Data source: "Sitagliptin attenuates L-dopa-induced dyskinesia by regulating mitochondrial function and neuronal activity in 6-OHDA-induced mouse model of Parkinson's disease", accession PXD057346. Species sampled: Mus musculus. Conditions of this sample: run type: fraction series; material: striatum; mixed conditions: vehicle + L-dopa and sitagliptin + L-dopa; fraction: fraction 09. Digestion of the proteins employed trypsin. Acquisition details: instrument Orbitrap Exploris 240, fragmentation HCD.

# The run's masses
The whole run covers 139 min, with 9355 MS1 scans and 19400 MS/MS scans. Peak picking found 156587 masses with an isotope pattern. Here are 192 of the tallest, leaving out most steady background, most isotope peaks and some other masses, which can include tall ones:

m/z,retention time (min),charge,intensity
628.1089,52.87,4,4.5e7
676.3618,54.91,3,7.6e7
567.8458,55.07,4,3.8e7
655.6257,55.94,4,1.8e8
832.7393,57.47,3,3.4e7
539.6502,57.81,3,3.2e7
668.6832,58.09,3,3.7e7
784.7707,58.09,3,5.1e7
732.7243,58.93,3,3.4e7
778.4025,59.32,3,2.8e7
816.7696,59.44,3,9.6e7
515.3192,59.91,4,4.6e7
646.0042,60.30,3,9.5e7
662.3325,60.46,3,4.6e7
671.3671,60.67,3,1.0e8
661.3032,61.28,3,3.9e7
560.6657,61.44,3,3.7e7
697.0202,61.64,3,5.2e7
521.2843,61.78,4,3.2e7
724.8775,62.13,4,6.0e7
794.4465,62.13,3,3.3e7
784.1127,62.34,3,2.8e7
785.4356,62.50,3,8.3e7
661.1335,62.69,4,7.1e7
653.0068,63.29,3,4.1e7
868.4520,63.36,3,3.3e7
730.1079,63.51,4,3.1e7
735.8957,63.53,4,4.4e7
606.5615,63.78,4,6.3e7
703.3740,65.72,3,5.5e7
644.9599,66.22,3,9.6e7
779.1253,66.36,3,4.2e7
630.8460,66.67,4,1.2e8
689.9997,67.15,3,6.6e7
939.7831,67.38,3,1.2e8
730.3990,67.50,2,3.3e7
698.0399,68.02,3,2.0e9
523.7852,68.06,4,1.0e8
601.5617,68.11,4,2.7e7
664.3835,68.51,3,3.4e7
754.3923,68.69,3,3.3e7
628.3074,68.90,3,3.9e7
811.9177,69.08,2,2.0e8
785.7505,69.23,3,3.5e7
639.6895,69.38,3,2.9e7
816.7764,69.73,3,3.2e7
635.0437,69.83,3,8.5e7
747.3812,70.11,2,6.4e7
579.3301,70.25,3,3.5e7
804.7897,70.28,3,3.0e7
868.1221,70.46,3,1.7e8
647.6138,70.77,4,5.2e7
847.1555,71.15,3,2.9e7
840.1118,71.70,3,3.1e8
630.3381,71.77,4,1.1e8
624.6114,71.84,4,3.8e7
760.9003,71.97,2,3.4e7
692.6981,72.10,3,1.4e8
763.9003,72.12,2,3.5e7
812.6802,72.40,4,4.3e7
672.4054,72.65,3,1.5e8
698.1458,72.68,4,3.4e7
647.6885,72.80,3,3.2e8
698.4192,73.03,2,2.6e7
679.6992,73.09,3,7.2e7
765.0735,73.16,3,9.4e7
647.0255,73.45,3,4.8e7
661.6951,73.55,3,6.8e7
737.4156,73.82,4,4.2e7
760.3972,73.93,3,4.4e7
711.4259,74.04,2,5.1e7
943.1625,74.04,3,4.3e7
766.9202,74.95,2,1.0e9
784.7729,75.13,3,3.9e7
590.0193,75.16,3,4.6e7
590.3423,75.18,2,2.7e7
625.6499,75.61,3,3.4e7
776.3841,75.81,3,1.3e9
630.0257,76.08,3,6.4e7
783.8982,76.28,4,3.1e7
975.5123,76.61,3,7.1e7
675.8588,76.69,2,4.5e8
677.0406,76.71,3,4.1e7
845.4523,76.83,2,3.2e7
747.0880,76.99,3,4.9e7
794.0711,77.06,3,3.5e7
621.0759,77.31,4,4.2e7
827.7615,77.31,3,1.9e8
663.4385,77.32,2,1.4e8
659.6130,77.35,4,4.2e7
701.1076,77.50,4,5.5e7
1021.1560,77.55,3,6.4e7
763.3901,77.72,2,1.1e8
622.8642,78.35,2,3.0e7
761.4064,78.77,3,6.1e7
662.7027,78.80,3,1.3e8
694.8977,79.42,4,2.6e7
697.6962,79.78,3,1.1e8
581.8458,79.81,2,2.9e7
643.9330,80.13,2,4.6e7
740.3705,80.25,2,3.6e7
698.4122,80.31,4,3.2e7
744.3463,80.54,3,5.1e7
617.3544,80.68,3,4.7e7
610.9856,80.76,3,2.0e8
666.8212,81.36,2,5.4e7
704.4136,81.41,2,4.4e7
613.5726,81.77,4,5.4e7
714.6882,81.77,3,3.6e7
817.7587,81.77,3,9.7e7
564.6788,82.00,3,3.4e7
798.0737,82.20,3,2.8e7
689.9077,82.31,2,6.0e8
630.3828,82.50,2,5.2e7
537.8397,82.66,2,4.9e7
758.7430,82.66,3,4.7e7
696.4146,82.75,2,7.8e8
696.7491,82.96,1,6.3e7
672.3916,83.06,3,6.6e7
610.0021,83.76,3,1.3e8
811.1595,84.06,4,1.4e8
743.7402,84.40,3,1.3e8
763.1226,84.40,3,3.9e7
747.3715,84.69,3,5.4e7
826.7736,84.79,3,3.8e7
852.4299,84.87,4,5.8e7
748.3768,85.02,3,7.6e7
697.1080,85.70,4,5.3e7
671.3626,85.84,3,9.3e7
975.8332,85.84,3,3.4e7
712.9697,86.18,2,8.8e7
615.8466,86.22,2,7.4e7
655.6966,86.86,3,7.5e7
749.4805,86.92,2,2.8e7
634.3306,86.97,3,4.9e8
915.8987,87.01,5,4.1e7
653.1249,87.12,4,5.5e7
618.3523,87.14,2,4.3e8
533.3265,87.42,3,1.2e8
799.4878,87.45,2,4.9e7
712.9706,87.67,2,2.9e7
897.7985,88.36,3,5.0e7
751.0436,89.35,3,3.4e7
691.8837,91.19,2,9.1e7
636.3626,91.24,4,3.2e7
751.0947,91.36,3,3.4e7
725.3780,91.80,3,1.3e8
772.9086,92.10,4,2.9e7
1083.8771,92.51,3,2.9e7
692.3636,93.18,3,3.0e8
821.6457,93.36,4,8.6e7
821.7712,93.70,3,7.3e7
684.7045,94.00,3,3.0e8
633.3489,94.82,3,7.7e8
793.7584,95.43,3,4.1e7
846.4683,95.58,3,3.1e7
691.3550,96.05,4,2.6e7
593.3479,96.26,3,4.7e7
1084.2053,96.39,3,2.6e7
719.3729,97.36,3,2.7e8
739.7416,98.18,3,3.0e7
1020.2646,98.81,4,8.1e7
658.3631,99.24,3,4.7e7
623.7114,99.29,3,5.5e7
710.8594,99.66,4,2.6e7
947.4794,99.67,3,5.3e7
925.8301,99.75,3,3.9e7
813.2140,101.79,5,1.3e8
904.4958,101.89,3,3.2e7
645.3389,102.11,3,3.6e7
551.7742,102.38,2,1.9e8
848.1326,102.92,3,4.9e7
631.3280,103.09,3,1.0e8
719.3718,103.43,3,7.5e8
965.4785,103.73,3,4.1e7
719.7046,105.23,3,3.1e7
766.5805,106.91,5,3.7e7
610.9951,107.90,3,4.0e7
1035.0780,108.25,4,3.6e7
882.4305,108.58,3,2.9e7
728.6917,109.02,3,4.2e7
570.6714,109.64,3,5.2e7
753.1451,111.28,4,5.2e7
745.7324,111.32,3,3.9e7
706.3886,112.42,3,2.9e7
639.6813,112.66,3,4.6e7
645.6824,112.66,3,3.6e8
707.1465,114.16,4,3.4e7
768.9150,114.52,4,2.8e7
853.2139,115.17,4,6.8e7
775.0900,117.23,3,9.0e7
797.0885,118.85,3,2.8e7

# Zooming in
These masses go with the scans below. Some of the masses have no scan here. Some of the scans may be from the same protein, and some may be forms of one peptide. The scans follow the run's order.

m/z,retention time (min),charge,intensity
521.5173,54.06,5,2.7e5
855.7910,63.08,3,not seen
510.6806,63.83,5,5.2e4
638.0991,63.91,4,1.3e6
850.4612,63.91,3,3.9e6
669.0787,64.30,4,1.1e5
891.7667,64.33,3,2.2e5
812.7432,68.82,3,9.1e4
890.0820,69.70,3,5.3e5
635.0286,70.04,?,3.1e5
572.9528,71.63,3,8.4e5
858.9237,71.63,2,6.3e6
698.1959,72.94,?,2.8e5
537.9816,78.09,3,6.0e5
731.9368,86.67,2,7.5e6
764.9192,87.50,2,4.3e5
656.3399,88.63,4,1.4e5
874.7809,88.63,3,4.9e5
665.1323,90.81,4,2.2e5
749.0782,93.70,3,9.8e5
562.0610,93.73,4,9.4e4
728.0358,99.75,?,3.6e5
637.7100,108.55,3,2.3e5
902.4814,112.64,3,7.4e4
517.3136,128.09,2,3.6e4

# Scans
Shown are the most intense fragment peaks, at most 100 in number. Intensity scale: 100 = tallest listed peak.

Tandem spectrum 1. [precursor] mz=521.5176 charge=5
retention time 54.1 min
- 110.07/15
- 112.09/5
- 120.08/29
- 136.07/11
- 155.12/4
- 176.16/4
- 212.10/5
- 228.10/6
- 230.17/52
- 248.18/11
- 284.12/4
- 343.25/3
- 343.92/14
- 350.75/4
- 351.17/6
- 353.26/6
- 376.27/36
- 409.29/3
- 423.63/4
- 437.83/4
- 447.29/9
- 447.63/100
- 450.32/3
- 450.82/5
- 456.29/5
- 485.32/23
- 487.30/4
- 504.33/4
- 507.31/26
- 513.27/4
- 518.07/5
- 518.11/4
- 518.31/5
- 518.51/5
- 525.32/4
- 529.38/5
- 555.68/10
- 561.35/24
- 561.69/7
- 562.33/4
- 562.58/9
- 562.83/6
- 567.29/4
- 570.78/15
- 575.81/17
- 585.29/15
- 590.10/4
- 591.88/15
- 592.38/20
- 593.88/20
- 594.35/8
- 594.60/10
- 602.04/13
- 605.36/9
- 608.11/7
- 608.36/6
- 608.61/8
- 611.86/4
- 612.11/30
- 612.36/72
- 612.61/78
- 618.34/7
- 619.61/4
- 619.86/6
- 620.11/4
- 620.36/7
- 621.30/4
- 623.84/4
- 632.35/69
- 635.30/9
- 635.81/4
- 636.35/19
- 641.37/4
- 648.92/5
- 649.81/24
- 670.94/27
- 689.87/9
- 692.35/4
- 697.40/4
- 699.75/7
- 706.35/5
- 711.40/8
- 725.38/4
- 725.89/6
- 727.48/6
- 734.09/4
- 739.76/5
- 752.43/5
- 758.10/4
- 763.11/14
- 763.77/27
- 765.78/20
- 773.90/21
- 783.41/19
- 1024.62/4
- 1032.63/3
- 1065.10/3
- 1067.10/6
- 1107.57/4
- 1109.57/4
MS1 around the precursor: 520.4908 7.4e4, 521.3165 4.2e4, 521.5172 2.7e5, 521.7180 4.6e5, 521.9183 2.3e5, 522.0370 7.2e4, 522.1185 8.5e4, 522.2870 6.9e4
Candidates:
- (tmt)-LK(tmt)K(tmt)PADIPNRFEMK(tmt) (prob. 99%)
Protein: E3 ubiquitin-protein ligase NEDD4-like (Nedd4l, Q8CFI0)
Ion assignments:
- 112.09: imm R-NH3
- 120.08: imm F
- 230.17: whole tag
- 284.12: int(PAD)
- 343.25: b1+
- 350.75: b2++
- 353.26: b3+++
- 376.27: y1+
- 409.29: b5+++
- 447.63: b6+++
- 485.32: b7+++
- 507.31: y2+
- 518.11: parent-NH3^5
- 518.31: parent-NH3^5 M+1
- 518.51: parent-NH3^5 M+2
- 529.38: b3++
- 555.68: b9+++
- 567.29: y7-NH3++
- 575.81: y7++
- 618.34: y3-H2O+
- 623.84: y8-NH3++
- 632.35: y8++
- 636.35: y3+
- 641.37: int(K(tmt)PAD)
- 670.94: b6++
- 699.75: b12+++
- 725.38: y10++
- 727.48: b7++
- 773.90: y11++
- 783.41: y4+

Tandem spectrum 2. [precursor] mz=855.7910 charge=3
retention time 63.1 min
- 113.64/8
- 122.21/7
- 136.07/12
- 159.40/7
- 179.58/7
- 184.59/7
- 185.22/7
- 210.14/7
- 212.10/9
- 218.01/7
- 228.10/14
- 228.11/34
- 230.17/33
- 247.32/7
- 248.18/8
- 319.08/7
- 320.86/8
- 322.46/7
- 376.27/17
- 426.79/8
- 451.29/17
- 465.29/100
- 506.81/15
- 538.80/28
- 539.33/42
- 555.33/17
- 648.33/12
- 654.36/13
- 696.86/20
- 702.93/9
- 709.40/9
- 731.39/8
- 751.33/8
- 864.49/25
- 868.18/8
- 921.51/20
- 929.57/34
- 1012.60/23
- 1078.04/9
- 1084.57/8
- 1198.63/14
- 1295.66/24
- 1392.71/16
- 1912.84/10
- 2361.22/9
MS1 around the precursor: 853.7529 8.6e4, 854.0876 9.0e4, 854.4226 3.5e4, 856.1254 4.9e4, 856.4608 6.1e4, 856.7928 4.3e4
Candidates:
- (tmt)-VK(tmt)QDM(ox)PPPGGYGPIDYK(tmt) (prob. 99%)
Protein: NADH dehydrogenase [ubiquinone] 1 alpha subcomplex subunit 13 (Ndufa13, Q9ERS2)
Ion assignments:
- 136.07: imm Y
- 212.10: int(PGG)
- 230.17: whole tag
- 376.27: y1+
- 465.29: b4++
- 538.80: b5++
- 539.33: y2+
- 648.33: y10++
- 654.36: y3+
- 696.86: y11++
- 864.49: y5+
- 921.51: y6+
- 929.57: b4+
- 1012.60: b5-CH4SO+
- 1084.57: y7+
- 1295.66: y10+
- 1392.71: y11+

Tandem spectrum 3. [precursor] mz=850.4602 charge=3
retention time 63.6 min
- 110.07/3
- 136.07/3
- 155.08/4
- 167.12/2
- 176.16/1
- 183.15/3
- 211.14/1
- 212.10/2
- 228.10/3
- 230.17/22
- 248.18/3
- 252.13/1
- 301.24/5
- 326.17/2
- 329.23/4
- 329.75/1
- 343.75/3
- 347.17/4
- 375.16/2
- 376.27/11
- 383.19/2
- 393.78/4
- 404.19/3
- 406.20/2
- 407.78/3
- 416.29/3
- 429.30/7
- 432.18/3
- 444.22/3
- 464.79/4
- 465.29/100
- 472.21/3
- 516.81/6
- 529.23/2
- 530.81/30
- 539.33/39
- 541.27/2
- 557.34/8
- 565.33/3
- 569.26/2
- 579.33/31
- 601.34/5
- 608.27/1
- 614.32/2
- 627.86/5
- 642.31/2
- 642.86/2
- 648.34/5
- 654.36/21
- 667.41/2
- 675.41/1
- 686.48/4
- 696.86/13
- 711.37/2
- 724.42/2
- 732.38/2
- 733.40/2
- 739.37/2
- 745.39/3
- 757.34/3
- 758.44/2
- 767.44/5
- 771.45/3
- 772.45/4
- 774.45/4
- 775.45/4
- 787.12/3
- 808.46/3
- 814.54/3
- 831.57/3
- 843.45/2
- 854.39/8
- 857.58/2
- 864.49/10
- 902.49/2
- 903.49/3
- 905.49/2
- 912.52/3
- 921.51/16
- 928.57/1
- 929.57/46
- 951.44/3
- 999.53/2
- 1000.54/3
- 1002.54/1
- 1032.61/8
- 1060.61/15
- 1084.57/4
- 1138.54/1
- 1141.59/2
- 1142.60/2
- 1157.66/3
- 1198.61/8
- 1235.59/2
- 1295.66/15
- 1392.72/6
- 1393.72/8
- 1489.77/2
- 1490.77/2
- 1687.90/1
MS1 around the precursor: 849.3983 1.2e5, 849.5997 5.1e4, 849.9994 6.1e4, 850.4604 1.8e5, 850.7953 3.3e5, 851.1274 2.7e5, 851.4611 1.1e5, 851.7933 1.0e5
Compared with scan 2, the neutral mass is about 15.99 Da lighter. The peaks in common include scan 2's y3+, y5+, y6+, y7+, y10+, y10++, y11+ and y11++. Shifted by that mass, divided by the ion's charge: scan 2's b5++ to 530.81.
Candidates:
- (tmt)-VK(tmt)QDMPPPGGYGPIDYK(tmt) (prob. 99%)
Protein: NADH dehydrogenase [ubiquinone] 1 alpha subcomplex subunit 13 (Ndufa13, Q9ERS2)
Ion assignments:
- 136.07: imm Y
- 155.08: int(PG)
- 183.15: int(PI-CO)
- 211.14: int(PI)
- 212.10: int(PGG)
- 230.17: whole tag
- 252.13: int(PPG)
- 301.24: a1+
- 326.17: int(PID)
- 329.23: b1+
- 343.75: b2++
- 375.16: int(PGGY)
- 376.27: y1+
- 383.19: int(GPID)
- 406.20: int(PPPGG)
- 407.78: b3++
- 432.18: int(PGGYG)
- 465.29: b4++
- 472.21: int(PPGGY)
- 529.23: int(PPGGYG)
- 530.81: b5++
- 539.33: y2+
- 569.26: int(PPPGGY)
- 579.33: b6++
- 601.34: int(K(tmt)QD)
- 627.86: b7++
- 648.34: y10++
- 654.36: y3+
- 686.48: b2+
- 696.86: y11++
- 732.38: int(K(tmt)QDM)
- 733.40: b10++
- 745.39: y12++
- 767.44: y4+
- 814.54: b3+
- 843.45: b12++
- 864.49: y5+
- 921.51: y6+
- 929.57: b4+
- 1032.61: a5+
- 1060.61: b5+
- 1084.57: y7+
- 1141.59: y8+
- 1142.60: y8+ M+1
- 1157.66: b6+
- 1198.61: y9+
- 1295.66: y10+
- 1392.72: y11+
- 1393.72: y11+ M+1
- 1489.77: y12+
- 1490.77: y12+ M+1

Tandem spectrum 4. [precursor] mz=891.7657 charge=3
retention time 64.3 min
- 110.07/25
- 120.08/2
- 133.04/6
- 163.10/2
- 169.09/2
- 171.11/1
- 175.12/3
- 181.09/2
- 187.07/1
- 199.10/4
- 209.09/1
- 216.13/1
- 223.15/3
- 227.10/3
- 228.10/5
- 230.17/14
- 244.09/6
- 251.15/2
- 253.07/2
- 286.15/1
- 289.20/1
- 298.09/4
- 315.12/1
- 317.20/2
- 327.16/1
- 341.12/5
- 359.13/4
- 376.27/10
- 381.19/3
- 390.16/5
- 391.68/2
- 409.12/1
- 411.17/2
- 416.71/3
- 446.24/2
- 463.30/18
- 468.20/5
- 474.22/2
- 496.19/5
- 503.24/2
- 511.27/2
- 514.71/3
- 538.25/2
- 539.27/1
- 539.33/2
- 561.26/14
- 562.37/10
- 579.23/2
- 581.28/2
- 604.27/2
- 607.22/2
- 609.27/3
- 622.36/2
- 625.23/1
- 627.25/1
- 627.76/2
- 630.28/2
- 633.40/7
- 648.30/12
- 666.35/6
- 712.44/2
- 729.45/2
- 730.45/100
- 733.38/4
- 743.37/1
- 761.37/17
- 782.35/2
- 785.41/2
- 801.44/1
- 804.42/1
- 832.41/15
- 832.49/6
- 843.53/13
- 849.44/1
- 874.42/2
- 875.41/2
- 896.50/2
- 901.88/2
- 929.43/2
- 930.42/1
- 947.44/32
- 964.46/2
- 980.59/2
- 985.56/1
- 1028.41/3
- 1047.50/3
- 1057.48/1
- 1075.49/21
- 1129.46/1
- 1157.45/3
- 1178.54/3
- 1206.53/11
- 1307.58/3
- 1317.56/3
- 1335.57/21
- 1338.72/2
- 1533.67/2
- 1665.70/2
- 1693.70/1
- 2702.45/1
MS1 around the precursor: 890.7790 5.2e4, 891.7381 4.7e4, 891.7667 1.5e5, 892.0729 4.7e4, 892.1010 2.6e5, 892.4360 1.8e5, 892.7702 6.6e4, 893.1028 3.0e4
Candidates:
- (tmt)-SEDSLADQMEPTC(cam)HLPAVSK(tmt) (prob. 99%)
Protein: Signal-induced proliferation-associated 1-like protein 1 (Sipa1l1, Q8C0T5)
Ion assignments:
- 110.07: imm H
- 133.04: imm C(cam)
- 169.09: int(PA)
- 171.11: int(AV)
- 181.09: int(PT-H2O)
- 187.07: int(AD)
- 199.10: int(PT)
- 209.09: int(EP-H2O)
- 223.15: int(HL-CO)
- 227.10: int(EP)
- 230.17: whole tag
- 244.09: int(DQ)
- 251.15: int(HL)
- 289.20: a1+
- 298.09: int(C(cam)H)
- 315.12: int(ADQ)
- 317.20: b1+
- 341.12: int(PTC(cam)-H2O)
- 359.13: int(PTC(cam))
- 376.27: y1+
- 411.17: int(C(cam)HL)
- 446.24: b2+
- 463.30: y2+
- 496.19: int(PTC(cam)H)
- 561.26: b3+
- 562.37: y3+
- 609.27: int(PTC(cam)HL)
- 630.28: b4-H2O+
- 633.40: y4+
- 648.30: b4+
- 712.44: y5-H2O+
- 730.45: y5+
- 733.38: a5+
- 743.37: b5-H2O+
- 761.37: b5+
- 804.42: a6+
- 832.41: b6+
- 843.53: y6+
- 929.43: b7-H2O+
- 947.44: b7+
- 980.59: y7+
- 1047.50: a8+
- 1057.48: b8-H2O+
- 1075.49: b8+
- 1178.54: a9+
- 1206.53: b9+
- 1307.58: a10+
- 1317.56: b10-H2O+
- 1335.57: b10+
- 1338.72: y10+
- 1533.67: b12+
- 1665.70: a13+
- 1693.70: b13+

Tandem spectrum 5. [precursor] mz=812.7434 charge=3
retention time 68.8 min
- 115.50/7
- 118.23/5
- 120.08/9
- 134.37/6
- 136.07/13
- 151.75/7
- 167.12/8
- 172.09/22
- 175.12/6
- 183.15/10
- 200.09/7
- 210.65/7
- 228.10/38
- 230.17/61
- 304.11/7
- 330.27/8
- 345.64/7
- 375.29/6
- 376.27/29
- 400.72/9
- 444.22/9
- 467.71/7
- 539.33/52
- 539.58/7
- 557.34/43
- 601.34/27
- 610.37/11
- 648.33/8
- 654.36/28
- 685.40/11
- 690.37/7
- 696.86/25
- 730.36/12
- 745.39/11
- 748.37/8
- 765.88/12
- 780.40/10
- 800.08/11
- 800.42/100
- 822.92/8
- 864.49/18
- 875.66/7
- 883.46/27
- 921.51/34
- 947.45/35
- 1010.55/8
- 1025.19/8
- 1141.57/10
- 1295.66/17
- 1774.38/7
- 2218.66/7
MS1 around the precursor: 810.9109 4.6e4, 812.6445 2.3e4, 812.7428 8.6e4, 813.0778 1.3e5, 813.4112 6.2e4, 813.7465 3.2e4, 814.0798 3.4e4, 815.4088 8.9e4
Against scan 2, this peptide measures about 129.14 Da lighter. Shared peaks include that scan's y1+, y2+, y3+, y5+, y6+, y10+, y10++ and y11++. Shifted by that mass, divided by the ion's charge: scan 2's b4+ to 800.42, b4++ to 400.72.
Candidates:
- (tmt)-VK(succ)QDM(ox)PPPGGYGPIDYK(tmt) (prob. 90%)
Protein: NADH dehydrogenase [ubiquinone] 1 alpha subcomplex subunit 13 (Ndufa13, Q9ERS2)
Ion assignments:
- 136.07: imm Y
- 230.17: whole tag
- 376.27: y1+
- 400.72: b4++
- 539.33: y2+
- 557.34: b2+
- 648.33: y10++
- 654.36: y3+
- 685.40: b3+
- 696.86: y11++
- 745.39: y12++
- 800.42: b4+
- 864.49: y5+
- 883.46: b5-CH4SO+
- 921.51: y6+
- 947.45: b5+
- 1295.66: y10+

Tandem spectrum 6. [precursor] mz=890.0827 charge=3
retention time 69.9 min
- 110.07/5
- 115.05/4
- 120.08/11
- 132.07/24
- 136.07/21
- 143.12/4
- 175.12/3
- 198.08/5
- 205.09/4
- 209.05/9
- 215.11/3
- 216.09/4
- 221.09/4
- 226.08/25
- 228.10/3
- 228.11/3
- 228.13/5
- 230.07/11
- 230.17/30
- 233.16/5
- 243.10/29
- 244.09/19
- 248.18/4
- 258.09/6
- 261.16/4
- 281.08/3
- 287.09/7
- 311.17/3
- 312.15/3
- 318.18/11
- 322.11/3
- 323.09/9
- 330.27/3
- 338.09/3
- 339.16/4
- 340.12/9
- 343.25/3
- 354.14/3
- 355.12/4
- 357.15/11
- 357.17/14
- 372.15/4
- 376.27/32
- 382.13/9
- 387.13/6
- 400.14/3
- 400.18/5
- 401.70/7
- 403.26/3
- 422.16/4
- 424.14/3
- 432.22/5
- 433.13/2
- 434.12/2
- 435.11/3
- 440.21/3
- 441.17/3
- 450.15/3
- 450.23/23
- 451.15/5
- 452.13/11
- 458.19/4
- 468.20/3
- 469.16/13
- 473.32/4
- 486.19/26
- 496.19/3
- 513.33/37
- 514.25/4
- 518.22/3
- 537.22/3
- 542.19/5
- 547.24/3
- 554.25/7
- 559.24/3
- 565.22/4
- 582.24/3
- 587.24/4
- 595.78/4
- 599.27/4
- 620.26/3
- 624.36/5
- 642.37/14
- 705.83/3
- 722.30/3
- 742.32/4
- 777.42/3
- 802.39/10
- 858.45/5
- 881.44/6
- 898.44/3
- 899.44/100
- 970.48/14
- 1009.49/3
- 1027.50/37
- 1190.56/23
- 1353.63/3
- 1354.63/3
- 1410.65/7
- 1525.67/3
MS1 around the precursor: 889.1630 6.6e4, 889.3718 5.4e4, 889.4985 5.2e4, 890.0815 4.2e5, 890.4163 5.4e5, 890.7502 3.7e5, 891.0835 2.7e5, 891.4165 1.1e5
Candidates:
- NQNEIIFGLNDGYYGAPC(cam)EHK(tmt) (prob. 99%)
Protein: UV radiation resistance-associated protein (Uvrag, Q8K245)
Ion assignments:
- 110.07: imm H
- 120.08: imm F
- 136.07: imm Y
- 205.09: int(FG)
- 215.11: a2+
- 216.09: int(NE-CO)
- 221.09: int(GY)
- 226.08: b2-NH3+
- 228.13: int(LN)
- 230.07: int(ND)
- 230.17: whole tag
- 233.16: int(IF-CO)
- 243.10: b2+
- 244.09: int(NE)
- 258.09: int(PC(cam))
- 261.16: int(IF)
- 287.09: int(NDG)
- 318.18: int(IFG)
- 339.16: int(NEI-H2O)
- 340.12: b3-NH3+
- 354.14: int(QNE-H2O)
- 357.15: b3+
- 357.17: int(NEI)
- 372.15: int(QNE)
- 376.27: y1+
- 387.13: int(PC(cam)E)
- 400.18: int(GLND)
- 401.70: y4++
- 432.22: int(FGLN)
- 441.17: int(GYYG)
- 450.15: int(NDGY)
- 450.23: y5++
- 458.19: a4+
- 469.16: b4-NH3+
- 486.19: b4+
- 513.33: y2+
- 514.25: y7++
- 582.24: b5-NH3+
- 595.78: y8++
- 599.27: b5+
- 624.36: y3-H2O+
- 642.37: y3+
- 705.83: y10++
- 802.39: y4+
- 881.44: y5-H2O+
- 899.44: y5+
- 970.48: y6+
- 1009.49: y7-H2O+
- 1027.50: y7+
- 1190.56: y8+
- 1353.63: y9+
- 1354.63: y9+ M+1
- 1410.65: y10+
- 1525.67: y11+

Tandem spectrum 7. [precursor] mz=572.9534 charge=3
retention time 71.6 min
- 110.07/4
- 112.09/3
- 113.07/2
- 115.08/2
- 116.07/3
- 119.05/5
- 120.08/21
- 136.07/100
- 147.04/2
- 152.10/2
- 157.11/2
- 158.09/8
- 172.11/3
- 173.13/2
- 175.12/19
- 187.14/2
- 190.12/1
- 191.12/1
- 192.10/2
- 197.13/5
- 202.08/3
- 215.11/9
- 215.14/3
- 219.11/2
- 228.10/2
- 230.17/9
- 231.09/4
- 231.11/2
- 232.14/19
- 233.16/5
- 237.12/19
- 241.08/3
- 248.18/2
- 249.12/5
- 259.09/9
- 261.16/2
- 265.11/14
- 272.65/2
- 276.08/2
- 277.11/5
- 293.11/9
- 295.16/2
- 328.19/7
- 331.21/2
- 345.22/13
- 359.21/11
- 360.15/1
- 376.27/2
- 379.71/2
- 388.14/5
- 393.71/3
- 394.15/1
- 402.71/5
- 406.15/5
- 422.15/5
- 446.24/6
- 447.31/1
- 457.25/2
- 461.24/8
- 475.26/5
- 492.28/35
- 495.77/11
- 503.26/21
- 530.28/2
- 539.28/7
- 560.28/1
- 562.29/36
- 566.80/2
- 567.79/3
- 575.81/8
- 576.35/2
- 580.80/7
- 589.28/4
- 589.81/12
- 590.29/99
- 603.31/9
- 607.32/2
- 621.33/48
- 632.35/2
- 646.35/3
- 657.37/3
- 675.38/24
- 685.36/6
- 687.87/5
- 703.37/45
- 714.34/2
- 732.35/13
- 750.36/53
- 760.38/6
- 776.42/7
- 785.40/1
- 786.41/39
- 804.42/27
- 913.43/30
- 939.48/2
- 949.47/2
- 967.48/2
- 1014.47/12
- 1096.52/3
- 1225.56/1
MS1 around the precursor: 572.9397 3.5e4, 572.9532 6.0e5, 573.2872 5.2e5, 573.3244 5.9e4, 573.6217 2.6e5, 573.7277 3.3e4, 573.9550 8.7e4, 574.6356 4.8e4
Candidates:
- (tmt)-ESGSLTYEEFLGR (prob. 99%)
Protein: RING finger protein 141 (Rnf141, Q99MB7)
Ion assignments:
- 112.09: imm R-NH3
- 120.08: imm F
- 136.07: imm Y
- 157.11: y1-H2O+
- 158.09: y1-NH3+
- 175.12: y1+
- 187.14: int(LT-CO)
- 197.13: int(LT-H2O)
- 215.11: y2-NH3+
- 215.14: int(LT)
- 230.17: whole tag
- 231.09: int(EE-CO)
- 232.14: y2+
- 233.16: int(FL-CO)
- 237.12: int(TY-CO)
- 241.08: int(EE-H2O)
- 249.12: int(EF-CO)
- 259.09: int(EE)
- 261.16: int(FL)
- 265.11: int(TY)
- 277.11: int(EF)
- 293.11: int(YE)
- 328.19: y3-NH3+
- 331.21: a1+
- 345.22: y3+
- 359.21: b1+
- 388.14: int(EEF-H2O)
- 394.15: int(TYE)
- 406.15: int(EEF)
- 422.15: int(YEE)
- 446.24: b2+
- 475.26: y4-NH3+
- 492.28: y4+
- 503.26: b3+
- 562.29: a4+
- 590.29: b4+
- 603.31: y5-H2O+
- 621.33: y5+
- 675.38: a5+
- 685.36: b5-H2O+
- 703.37: b5+
- 732.35: y6-H2O+
- 750.36: y6+
- 776.42: a6+
- 786.41: b6-H2O+
- 804.42: b6+
- 913.43: y7+
- 939.48: a7+
- 949.47: b7-H2O+
- 967.48: b7+
- 1014.47: y8+
- 1096.52: b8+
- 1225.56: b9+

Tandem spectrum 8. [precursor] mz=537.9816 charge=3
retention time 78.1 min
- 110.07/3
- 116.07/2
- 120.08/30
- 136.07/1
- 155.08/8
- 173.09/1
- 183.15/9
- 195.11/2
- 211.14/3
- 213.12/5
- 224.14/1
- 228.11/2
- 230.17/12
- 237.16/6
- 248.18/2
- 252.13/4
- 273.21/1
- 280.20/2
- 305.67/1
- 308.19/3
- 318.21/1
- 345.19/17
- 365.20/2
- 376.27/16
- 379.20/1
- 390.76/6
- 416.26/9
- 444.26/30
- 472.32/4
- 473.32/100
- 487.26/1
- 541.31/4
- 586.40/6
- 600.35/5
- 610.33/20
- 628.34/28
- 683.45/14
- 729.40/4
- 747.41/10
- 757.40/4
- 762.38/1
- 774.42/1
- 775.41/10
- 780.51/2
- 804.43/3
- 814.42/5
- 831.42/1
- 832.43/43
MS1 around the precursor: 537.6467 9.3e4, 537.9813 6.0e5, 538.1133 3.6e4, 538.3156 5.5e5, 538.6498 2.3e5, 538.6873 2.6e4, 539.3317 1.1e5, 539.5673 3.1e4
Candidates:
- (tmt)-DVPSFGPPIPK(tmt) (prob. 99%)
Protein: Signal-induced proliferation-associated 1-like protein 1 (Sipa1l1, Q8C0T5)
Ion assignments:
- 120.08: imm F
- 155.08: int(GP)
- 183.15: int(PI-CO)
- 195.11: int(PP)
- 211.14: int(PI)
- 230.17: whole tag
- 237.16: y2++
- 252.13: int(GPP)
- 308.19: int(PPI)
- 345.19: b1+
- 376.27: y1+
- 390.76: y5++
- 416.26: a2+
- 444.26: b2+
- 473.32: y2+
- 541.31: b3+
- 586.40: y3+
- 600.35: a4+
- 610.33: b4-H2O+
- 628.34: b4+
- 683.45: y4+
- 747.41: a5+
- 757.40: b5-H2O+
- 775.41: b5+
- 780.51: y5+
- 804.43: a6+
- 814.42: b6-H2O+
- 832.43: b6+

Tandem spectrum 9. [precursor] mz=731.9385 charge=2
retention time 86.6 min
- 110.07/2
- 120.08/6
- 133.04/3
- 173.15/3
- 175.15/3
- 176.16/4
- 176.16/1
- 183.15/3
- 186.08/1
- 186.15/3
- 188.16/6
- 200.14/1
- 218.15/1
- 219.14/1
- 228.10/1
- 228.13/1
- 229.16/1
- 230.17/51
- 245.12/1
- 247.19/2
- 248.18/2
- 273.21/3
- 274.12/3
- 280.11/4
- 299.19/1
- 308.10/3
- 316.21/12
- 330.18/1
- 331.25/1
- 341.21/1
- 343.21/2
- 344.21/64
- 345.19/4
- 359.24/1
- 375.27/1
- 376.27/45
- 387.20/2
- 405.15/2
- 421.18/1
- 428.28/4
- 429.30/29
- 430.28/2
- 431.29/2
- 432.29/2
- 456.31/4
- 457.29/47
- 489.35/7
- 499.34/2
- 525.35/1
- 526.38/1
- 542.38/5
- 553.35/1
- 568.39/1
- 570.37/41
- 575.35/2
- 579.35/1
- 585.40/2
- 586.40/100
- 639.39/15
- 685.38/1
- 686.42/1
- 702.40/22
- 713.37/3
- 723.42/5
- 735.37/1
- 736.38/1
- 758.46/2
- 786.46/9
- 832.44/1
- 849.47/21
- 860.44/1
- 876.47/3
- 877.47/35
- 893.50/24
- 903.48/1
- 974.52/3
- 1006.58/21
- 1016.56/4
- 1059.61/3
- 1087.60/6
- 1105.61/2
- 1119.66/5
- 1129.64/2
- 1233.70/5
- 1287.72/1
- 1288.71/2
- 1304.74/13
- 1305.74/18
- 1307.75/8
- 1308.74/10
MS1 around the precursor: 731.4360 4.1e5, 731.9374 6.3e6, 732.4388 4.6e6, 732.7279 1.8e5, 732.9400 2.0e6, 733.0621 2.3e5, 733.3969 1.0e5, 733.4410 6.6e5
Candidates:
- (tmt)-NILC(cam)FPIK(tmt) (prob. 99%)
Protein: cGMP-dependent 3',5'-cyclic phosphodiesterase (Pde2a, Q922S4)
Ion assignments:
- 120.08: imm F
- 133.04: imm C(cam)
- 230.17: whole tag
- 245.12: int(FP)
- 274.12: int(LC(cam))
- 280.11: int(C(cam)F-CO)
- 308.10: int(C(cam)F)
- 316.21: a1+
- 344.21: b1+
- 359.24: y1-NH3+
- 376.27: y1+
- 387.20: int(ILC(cam))
- 405.15: int(C(cam)FP)
- 421.18: int(LC(cam)F)
- 429.30: a2+
- 457.29: b2+
- 489.35: y2+
- 542.38: a3+
- 553.35: b3-NH3+
- 568.39: y3-H2O+
- 570.37: b3+
- 586.40: y3+
- 713.37: b4-NH3+
- 723.42: parent-NH3++
- 849.47: a5+
- 860.44: b5-NH3+
- 876.47: y5-NH3+
- 877.47: b5+
- 893.50: y5+
- 974.52: b6+
- 1006.58: y6+
- 1059.61: a7+
- 1087.60: b7+
- 1119.66: y7+

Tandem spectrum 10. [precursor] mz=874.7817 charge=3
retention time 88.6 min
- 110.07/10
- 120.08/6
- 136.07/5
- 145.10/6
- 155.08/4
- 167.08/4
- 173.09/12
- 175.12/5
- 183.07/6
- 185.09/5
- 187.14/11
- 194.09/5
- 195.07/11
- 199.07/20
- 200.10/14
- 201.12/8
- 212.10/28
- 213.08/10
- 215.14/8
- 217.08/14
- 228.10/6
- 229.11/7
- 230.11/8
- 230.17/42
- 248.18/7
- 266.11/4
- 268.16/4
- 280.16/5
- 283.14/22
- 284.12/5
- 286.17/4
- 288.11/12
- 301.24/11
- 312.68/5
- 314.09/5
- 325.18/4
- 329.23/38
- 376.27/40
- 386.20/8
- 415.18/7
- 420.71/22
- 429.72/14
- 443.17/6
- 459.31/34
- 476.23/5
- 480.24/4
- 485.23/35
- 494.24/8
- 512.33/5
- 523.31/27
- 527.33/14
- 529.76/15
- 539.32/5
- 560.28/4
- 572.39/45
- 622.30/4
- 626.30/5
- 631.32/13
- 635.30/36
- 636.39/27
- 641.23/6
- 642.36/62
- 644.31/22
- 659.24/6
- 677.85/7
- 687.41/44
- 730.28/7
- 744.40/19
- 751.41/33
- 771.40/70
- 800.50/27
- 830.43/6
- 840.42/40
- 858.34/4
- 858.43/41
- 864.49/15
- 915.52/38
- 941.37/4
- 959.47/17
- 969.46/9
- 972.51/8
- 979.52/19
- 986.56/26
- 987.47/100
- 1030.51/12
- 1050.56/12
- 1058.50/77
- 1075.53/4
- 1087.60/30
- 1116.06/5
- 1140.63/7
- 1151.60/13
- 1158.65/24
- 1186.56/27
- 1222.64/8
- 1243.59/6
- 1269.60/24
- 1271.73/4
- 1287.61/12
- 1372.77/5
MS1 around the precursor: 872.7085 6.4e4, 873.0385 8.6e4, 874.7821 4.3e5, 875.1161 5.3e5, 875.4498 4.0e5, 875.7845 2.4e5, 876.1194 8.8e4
Candidates:
- (tmt)-VPTDESEAQTLATADLDLM(ox)K(tmt) (prob. 99%)
Protein: Anion exchange protein 2 (Slc4a2, P13808)
Ion assignments:
- 145.10: int(AT-CO)
- 155.08: int(AT-H2O)
- 173.09: int(AT)
- 187.14: int(TL-CO)
- 199.07: int(TD-H2O)
- 200.10: int(AQ)
- 201.12: int(DL-CO)
- 212.10: int(QT-H2O)
- 215.14: int(TL)
- 217.08: int(TD)
- 229.11: int(DL)
- 230.11: int(QT)
- 230.17: whole tag
- 268.16: int(TLA-H2O)
- 286.17: int(TLA)
- 288.11: int(SEA)
- 301.24: a1+
- 329.23: b1+
- 376.27: y1+
- 415.18: int(ADLD)
- 443.17: int(PTDE)
- 459.31: y2-CH4SO+
- 523.31: y2+
- 527.33: b3+
- 572.39: y3-CH4SO+
- 636.39: y3+
- 642.36: b4+
- 659.24: int(PTDESE)
- 687.41: y4-CH4SO+
- 751.41: y4+
- 771.40: b5+
- 800.50: y5-CH4SO+
- 840.42: b6-H2O+
- 858.43: b6+
- 864.49: y5+
- 915.52: y6-CH4SO+
- 959.47: a7+
- 969.46: b7-H2O+
- 979.52: y6+
- 986.56: y7-CH4SO+
- 987.47: b7+
- 1030.51: a8+
- 1050.56: y7+
- 1058.50: b8+
- 1087.60: y8-CH4SO+
- 1151.60: y8+
- 1158.65: y9-CH4SO+
- 1186.56: b9+
- 1222.64: y9+
- 1269.60: b10-H2O+
- 1271.73: y10-CH4SO+
- 1287.61: b10+
- 1372.77: y11-CH4SO+
Probable second peptide in the scan: (tmt)-SGDAAIVEM(ox)VPGK(tmt)PMC(cam)VESFSQYPPLGR/4 at m/z 874.94, with y1+ 175.12, y5+ 539.32, b4+ 560.28, b5+ 631.32, b6+ 744.40, y7+ 830.43, b8+ 972.51

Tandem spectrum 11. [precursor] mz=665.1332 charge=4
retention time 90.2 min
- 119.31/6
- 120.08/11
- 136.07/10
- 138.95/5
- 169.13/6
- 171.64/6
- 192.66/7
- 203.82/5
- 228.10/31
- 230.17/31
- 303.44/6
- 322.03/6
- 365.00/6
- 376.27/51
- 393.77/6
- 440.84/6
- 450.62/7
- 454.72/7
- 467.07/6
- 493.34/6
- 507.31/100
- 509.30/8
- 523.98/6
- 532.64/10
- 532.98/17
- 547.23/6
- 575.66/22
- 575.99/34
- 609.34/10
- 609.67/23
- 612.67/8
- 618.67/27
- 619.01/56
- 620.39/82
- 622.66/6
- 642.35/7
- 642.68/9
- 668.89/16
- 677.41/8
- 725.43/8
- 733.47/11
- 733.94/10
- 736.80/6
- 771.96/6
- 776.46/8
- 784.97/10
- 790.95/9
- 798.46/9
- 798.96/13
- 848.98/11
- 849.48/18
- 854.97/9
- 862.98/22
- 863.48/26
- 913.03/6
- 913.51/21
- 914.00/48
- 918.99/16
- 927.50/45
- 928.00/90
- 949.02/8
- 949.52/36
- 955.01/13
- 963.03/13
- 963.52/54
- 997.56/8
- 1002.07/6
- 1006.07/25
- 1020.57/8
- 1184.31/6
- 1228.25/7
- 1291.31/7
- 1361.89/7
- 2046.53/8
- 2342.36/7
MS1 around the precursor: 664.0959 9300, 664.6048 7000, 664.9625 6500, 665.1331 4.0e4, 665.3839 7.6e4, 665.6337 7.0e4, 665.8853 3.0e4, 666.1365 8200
Candidates:
- (tmt)-RTLQILRENLEEEAIIMK(tmt) (prob. 99%)
Protein: NADH dehydrogenase [ubiquinone] 1 alpha subcomplex subunit 13 (Ndufa13, Q9ERS2)
Ion assignments:
- 230.17: whole tag
- 376.27: y1+
- 507.31: y2+
- 532.64: b11+++
- 532.98: b11+++ M+1
- 575.66: b12+++
- 575.99: b12+++ M+1
- 618.67: b13+++
- 619.01: b13+++ M+1
- 620.39: y3+
- 642.35: b14+++
- 642.68: b14+++ M+1
- 668.89: b9-NH3++
- 725.43: b10-NH3++
- 733.47: y4+
- 733.94: b10++
- 798.46: b11++
- 798.96: b11++ M+1
- 862.98: b12++
- 863.48: b12++ M+1
- 918.99: b13-NH3++
- 927.50: b13++
- 928.00: b13++ M+1
- 963.03: b14++

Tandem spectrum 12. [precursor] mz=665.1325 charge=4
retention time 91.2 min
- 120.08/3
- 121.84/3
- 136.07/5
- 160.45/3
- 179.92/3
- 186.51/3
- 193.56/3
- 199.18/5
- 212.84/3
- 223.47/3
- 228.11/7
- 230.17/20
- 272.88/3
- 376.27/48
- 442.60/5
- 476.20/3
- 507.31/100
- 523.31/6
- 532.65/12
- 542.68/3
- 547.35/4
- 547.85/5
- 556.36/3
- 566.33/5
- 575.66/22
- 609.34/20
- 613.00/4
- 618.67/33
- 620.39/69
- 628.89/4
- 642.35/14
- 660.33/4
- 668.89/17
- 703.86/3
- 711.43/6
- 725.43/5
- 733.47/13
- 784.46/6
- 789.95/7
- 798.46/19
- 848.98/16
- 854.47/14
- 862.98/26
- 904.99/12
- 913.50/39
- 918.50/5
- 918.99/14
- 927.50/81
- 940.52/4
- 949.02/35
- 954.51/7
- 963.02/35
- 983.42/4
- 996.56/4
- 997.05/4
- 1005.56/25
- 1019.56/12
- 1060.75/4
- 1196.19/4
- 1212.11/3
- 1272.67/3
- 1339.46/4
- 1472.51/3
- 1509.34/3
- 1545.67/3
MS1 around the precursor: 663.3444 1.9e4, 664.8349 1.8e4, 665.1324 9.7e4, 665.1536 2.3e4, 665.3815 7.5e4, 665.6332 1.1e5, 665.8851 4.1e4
The same precursor as scan 11. Shared peaks include scan 11's b13++, b13+++, b14++, b14+++, y1+, y2+, y3+ and y4+.
Candidates:
- (tmt)-RTLQILRENLEEEAIIMK(tmt) (prob. 90%)
Protein: NADH dehydrogenase [ubiquinone] 1 alpha subcomplex subunit 13 (Ndufa13, Q9ERS2)
Ion assignments:
- 230.17: whole tag
- 376.27: y1+
- 507.31: y2+
- 532.65: b11+++
- 547.35: b7-NH3++
- 547.85: b7-NH3++ M+1
- 575.66: b12+++
- 618.67: b13+++
- 620.39: y3+
- 642.35: b14+++
- 668.89: b9-NH3++
- 711.43: b4-NH3+
- 725.43: b10-NH3++
- 733.47: y4+
- 789.95: b11-NH3++
- 798.46: b11++
- 854.47: b12-NH3++
- 862.98: b12++
- 918.50: b13-H2O++
- 918.99: b13-NH3++
- 927.50: b13++
- 954.51: b14-NH3++
- 963.02: b14++
- 1019.56: b15++

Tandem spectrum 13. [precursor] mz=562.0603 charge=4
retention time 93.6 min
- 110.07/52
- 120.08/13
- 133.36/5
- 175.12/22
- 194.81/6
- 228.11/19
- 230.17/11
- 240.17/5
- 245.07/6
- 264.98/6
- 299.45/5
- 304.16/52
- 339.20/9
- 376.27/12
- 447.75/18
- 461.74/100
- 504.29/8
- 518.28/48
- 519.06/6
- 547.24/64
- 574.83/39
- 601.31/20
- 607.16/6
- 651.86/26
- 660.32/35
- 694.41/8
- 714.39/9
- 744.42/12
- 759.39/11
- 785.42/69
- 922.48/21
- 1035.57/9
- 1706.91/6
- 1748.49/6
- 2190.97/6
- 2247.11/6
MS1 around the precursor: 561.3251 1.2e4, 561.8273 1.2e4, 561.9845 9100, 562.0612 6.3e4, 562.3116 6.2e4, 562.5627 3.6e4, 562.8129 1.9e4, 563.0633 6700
Candidates:
- (tmt)-GNAELAHILPGLAVLGADER (prob. 99%)
Protein: Hydroxyacylglutathione hydrolase-like protein (Haghl, Q9DB32)
Ion assignments:
- 110.07: imm H
- 175.12: y1+
- 230.17: whole tag
- 245.07: int(DE)
- 304.16: y2+
- 339.20: int(PGLA)
- 461.74: b7++
- 518.28: b8++
- 547.24: y5+
- 574.83: b9++
- 601.31: b4+
- 651.86: b11++
- 660.32: y6+
- 714.39: b5+
- 759.39: y7+
- 785.42: b6+
- 922.48: b7+
- 1035.57: b8+

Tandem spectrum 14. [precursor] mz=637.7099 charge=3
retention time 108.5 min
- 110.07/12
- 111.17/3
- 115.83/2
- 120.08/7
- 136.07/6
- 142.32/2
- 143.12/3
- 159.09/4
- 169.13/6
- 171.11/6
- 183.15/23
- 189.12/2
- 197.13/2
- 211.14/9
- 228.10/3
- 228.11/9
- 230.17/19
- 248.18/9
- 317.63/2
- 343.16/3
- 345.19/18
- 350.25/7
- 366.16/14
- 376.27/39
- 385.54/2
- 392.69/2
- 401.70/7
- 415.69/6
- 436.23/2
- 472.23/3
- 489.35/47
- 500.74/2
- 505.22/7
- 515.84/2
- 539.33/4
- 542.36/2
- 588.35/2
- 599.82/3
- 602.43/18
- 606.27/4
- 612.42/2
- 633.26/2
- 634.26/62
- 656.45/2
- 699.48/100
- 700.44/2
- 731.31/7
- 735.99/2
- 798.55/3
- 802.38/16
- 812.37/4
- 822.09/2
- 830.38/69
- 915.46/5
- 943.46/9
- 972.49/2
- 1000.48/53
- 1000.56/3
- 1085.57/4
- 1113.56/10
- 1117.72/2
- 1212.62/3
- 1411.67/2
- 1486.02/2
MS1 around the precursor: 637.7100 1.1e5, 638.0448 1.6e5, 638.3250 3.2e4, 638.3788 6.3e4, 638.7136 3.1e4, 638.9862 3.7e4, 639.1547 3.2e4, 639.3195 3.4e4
Candidates:
- (tmt)-N(deam)C(cam)EPVIGLVPILK(tmt) (prob. 99%)
Protein: Small ribosomal subunit protein uS7m (Mrps7, Q80X85)
Ion assignments:
- 143.12: int(IG-CO)
- 169.13: int(PV-CO)
- 171.11: int(IG)
- 183.15: int(PI-CO)
- 197.13: int(PV)
- 211.14: int(PI)
- 230.17: whole tag
- 345.19: b1+
- 350.25: y4++
- 376.27: y1+
- 489.35: y2+
- 505.22: b2+
- 602.43: y3+
- 606.27: a3+
- 634.26: b3+
- 699.48: y4+
- 731.31: b4+
- 798.55: y5+
- 802.38: a5+
- 812.37: b5-H2O+
- 830.38: b5+
- 915.46: a6+
- 943.46: b6+
- 972.49: a7+
- 1000.48: b7+
- 1085.57: a8+
- 1113.56: b8+
- 1212.62: b9+

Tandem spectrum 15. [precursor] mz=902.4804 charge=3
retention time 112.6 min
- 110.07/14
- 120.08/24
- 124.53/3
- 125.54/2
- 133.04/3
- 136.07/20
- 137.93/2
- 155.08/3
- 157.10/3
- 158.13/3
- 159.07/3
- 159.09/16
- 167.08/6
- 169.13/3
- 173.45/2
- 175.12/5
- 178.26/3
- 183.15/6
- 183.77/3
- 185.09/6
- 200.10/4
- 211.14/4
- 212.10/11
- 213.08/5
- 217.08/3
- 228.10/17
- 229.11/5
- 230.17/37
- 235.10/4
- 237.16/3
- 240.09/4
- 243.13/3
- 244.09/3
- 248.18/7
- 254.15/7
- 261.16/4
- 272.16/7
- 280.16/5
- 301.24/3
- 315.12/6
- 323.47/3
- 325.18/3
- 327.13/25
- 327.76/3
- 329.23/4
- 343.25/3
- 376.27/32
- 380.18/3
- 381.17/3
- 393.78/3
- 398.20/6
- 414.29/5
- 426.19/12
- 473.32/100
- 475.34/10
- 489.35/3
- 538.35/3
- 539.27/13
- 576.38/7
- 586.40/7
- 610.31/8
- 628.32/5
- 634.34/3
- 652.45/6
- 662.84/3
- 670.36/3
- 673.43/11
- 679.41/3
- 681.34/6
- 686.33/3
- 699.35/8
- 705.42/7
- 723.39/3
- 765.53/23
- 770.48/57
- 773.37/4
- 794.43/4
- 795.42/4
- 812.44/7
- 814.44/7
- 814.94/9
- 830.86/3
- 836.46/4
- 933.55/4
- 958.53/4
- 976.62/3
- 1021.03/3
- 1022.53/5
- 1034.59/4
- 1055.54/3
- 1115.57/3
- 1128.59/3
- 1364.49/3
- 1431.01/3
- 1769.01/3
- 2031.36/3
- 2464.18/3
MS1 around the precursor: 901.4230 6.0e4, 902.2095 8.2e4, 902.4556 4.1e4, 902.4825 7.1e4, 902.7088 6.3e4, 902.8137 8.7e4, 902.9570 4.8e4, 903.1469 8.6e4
Candidates:
- ASLLDQALPNDVLFSSTYPSLPK(tmt) (prob. 99%)
Protein: Signal-induced proliferation-associated 1-like protein 1 (Sipa1l1, Q8C0T5)
Ion assignments:
- 120.08: imm F
- 136.07: imm Y
- 157.10: int(PS-CO)
- 159.07: b2+
- 167.08: int(PS-H2O)
- 183.15: int(LP-CO)
- 185.09: int(PS)
- 200.10: int(QA)
- 211.14: int(LP)
- 212.10: int(PN)
- 229.11: int(LD)
- 230.17: whole tag
- 235.10: int(FS)
- 237.16: y2++
- 244.09: int(DQ)
- 254.15: b3-H2O+
- 261.16: int(LF)
- 272.16: b3+
- 315.12: int(DQA)
- 325.18: int(LPN)
- 327.13: int(PND)
- 376.27: y1+
- 426.19: int(PNDV)
- 473.32: y2+
- 539.27: int(PNDVL)
- 586.40: y3+
- 610.31: b6-H2O+
- 628.32: b6+
- 673.43: y4+
- 681.34: b7-H2O+
- 686.33: int(PNDVLF)
- 699.35: b7+
- 770.48: y5+
- 794.43: b8-H2O+
- 795.42: b8-NH3+
- 812.44: b8+
- 933.55: y6+
- 1034.59: y7+

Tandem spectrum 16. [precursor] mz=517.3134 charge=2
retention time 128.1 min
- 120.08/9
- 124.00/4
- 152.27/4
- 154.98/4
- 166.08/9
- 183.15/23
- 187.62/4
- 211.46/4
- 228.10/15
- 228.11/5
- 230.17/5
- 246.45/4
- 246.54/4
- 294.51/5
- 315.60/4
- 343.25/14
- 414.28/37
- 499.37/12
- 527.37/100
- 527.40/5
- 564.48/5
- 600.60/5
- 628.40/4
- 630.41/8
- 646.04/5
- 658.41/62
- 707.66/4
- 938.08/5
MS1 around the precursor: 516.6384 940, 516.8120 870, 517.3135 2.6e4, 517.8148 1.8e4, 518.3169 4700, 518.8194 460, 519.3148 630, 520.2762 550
Candidates:
- (tmt)-IALMPLF (prob. 95%)
Protein: NADH dehydrogenase [ubiquinone] 1 alpha subcomplex subunit 13 (Ndufa13, Q9ERS2)
Ion assignments:
- 120.08: imm F
- 166.08: y1+
- 230.17: whole tag
- 343.25: b1+
- 414.28: b2+
- 499.37: a3+
- 527.37: b3+
- 630.41: a4+
- 658.41: b4+

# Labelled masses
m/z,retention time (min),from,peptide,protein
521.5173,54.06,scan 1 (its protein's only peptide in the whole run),(tmt)-LK(tmt)K(tmt)PADIPNRFEMK(tmt),Nedd4l (rests on one peptide)
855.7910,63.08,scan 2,(tmt)-VK(tmt)QDM(ox)PPPGGYGPIDYK(tmt),Ndufa13
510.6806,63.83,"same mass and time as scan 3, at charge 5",(tmt)-VK(tmt)QDMPPPGGYGPIDYK(tmt),Ndufa13
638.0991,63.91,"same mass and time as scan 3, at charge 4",(tmt)-VK(tmt)QDMPPPGGYGPIDYK(tmt),Ndufa13
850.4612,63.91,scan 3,(tmt)-VK(tmt)QDMPPPGGYGPIDYK(tmt),Ndufa13
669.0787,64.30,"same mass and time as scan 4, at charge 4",(tmt)-SEDSLADQMEPTC(cam)HLPAVSK(tmt),Sipa1l1
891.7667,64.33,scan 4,(tmt)-SEDSLADQMEPTC(cam)HLPAVSK(tmt),Sipa1l1
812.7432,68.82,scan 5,(tmt)-VK(succ)QDM(ox)PPPGGYGPIDYK(tmt),Ndufa13
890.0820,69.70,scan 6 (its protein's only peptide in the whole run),NQNEIIFGLNDGYYGAPC(cam)EHK(tmt),Uvrag (rests on one peptide)
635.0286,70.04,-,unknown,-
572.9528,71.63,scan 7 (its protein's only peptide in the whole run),(tmt)-ESGSLTYEEFLGR,Rnf141 (rests on one peptide)
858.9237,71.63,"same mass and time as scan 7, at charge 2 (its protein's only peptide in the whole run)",(tmt)-ESGSLTYEEFLGR,Rnf141 (rests on one peptide)
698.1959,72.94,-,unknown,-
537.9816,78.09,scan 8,(tmt)-DVPSFGPPIPK(tmt),Sipa1l1
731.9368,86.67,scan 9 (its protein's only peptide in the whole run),(tmt)-NILC(cam)FPIK(tmt),Pde2a (rests on one peptide)
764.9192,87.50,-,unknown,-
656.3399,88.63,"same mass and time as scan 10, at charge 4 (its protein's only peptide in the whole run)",(tmt)-VPTDESEAQTLATADLDLM(ox)K(tmt),Slc4a2 (rests on one peptide)
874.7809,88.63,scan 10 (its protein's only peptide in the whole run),(tmt)-VPTDESEAQTLATADLDLM(ox)K(tmt),Slc4a2 (rests on one peptide)
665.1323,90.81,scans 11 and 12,(tmt)-RTLQILRENLEEEAIIMK(tmt),Ndufa13
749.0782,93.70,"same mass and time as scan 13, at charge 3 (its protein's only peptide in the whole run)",(tmt)-GNAELAHILPGLAVLGADER,Haghl (rests on one peptide)
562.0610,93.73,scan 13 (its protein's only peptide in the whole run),(tmt)-GNAELAHILPGLAVLGADER,Haghl (rests on one peptide)
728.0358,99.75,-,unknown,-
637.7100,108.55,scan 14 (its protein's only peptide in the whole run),(tmt)-N(deam)C(cam)EPVIGLVPILK(tmt),Mrps7 (rests on one peptide)
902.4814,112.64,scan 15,ASLLDQALPNDVLFSSTYPSLPK(tmt),Sipa1l1
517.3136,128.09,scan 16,(tmt)-IALMPLF,Ndufa13

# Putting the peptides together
- Scans 2, 3, 5, 11, 12 and 16: 3 peptides of NADH dehydrogenase [ubiquinone] 1 alpha subcomplex subunit 13 (Ndufa13, Q9ERS2). These scans cover residues 6-22, 69-75 and 82-99 of its 144 residues.
- Scans 4, 8 and 15: 3 peptides of Signal-induced proliferation-associated 1-like protein 1 (Sipa1l1, Q8C0T5). These scans cover residues 760-770, 1207-1226 and 1581-1603 of its 1782 residues.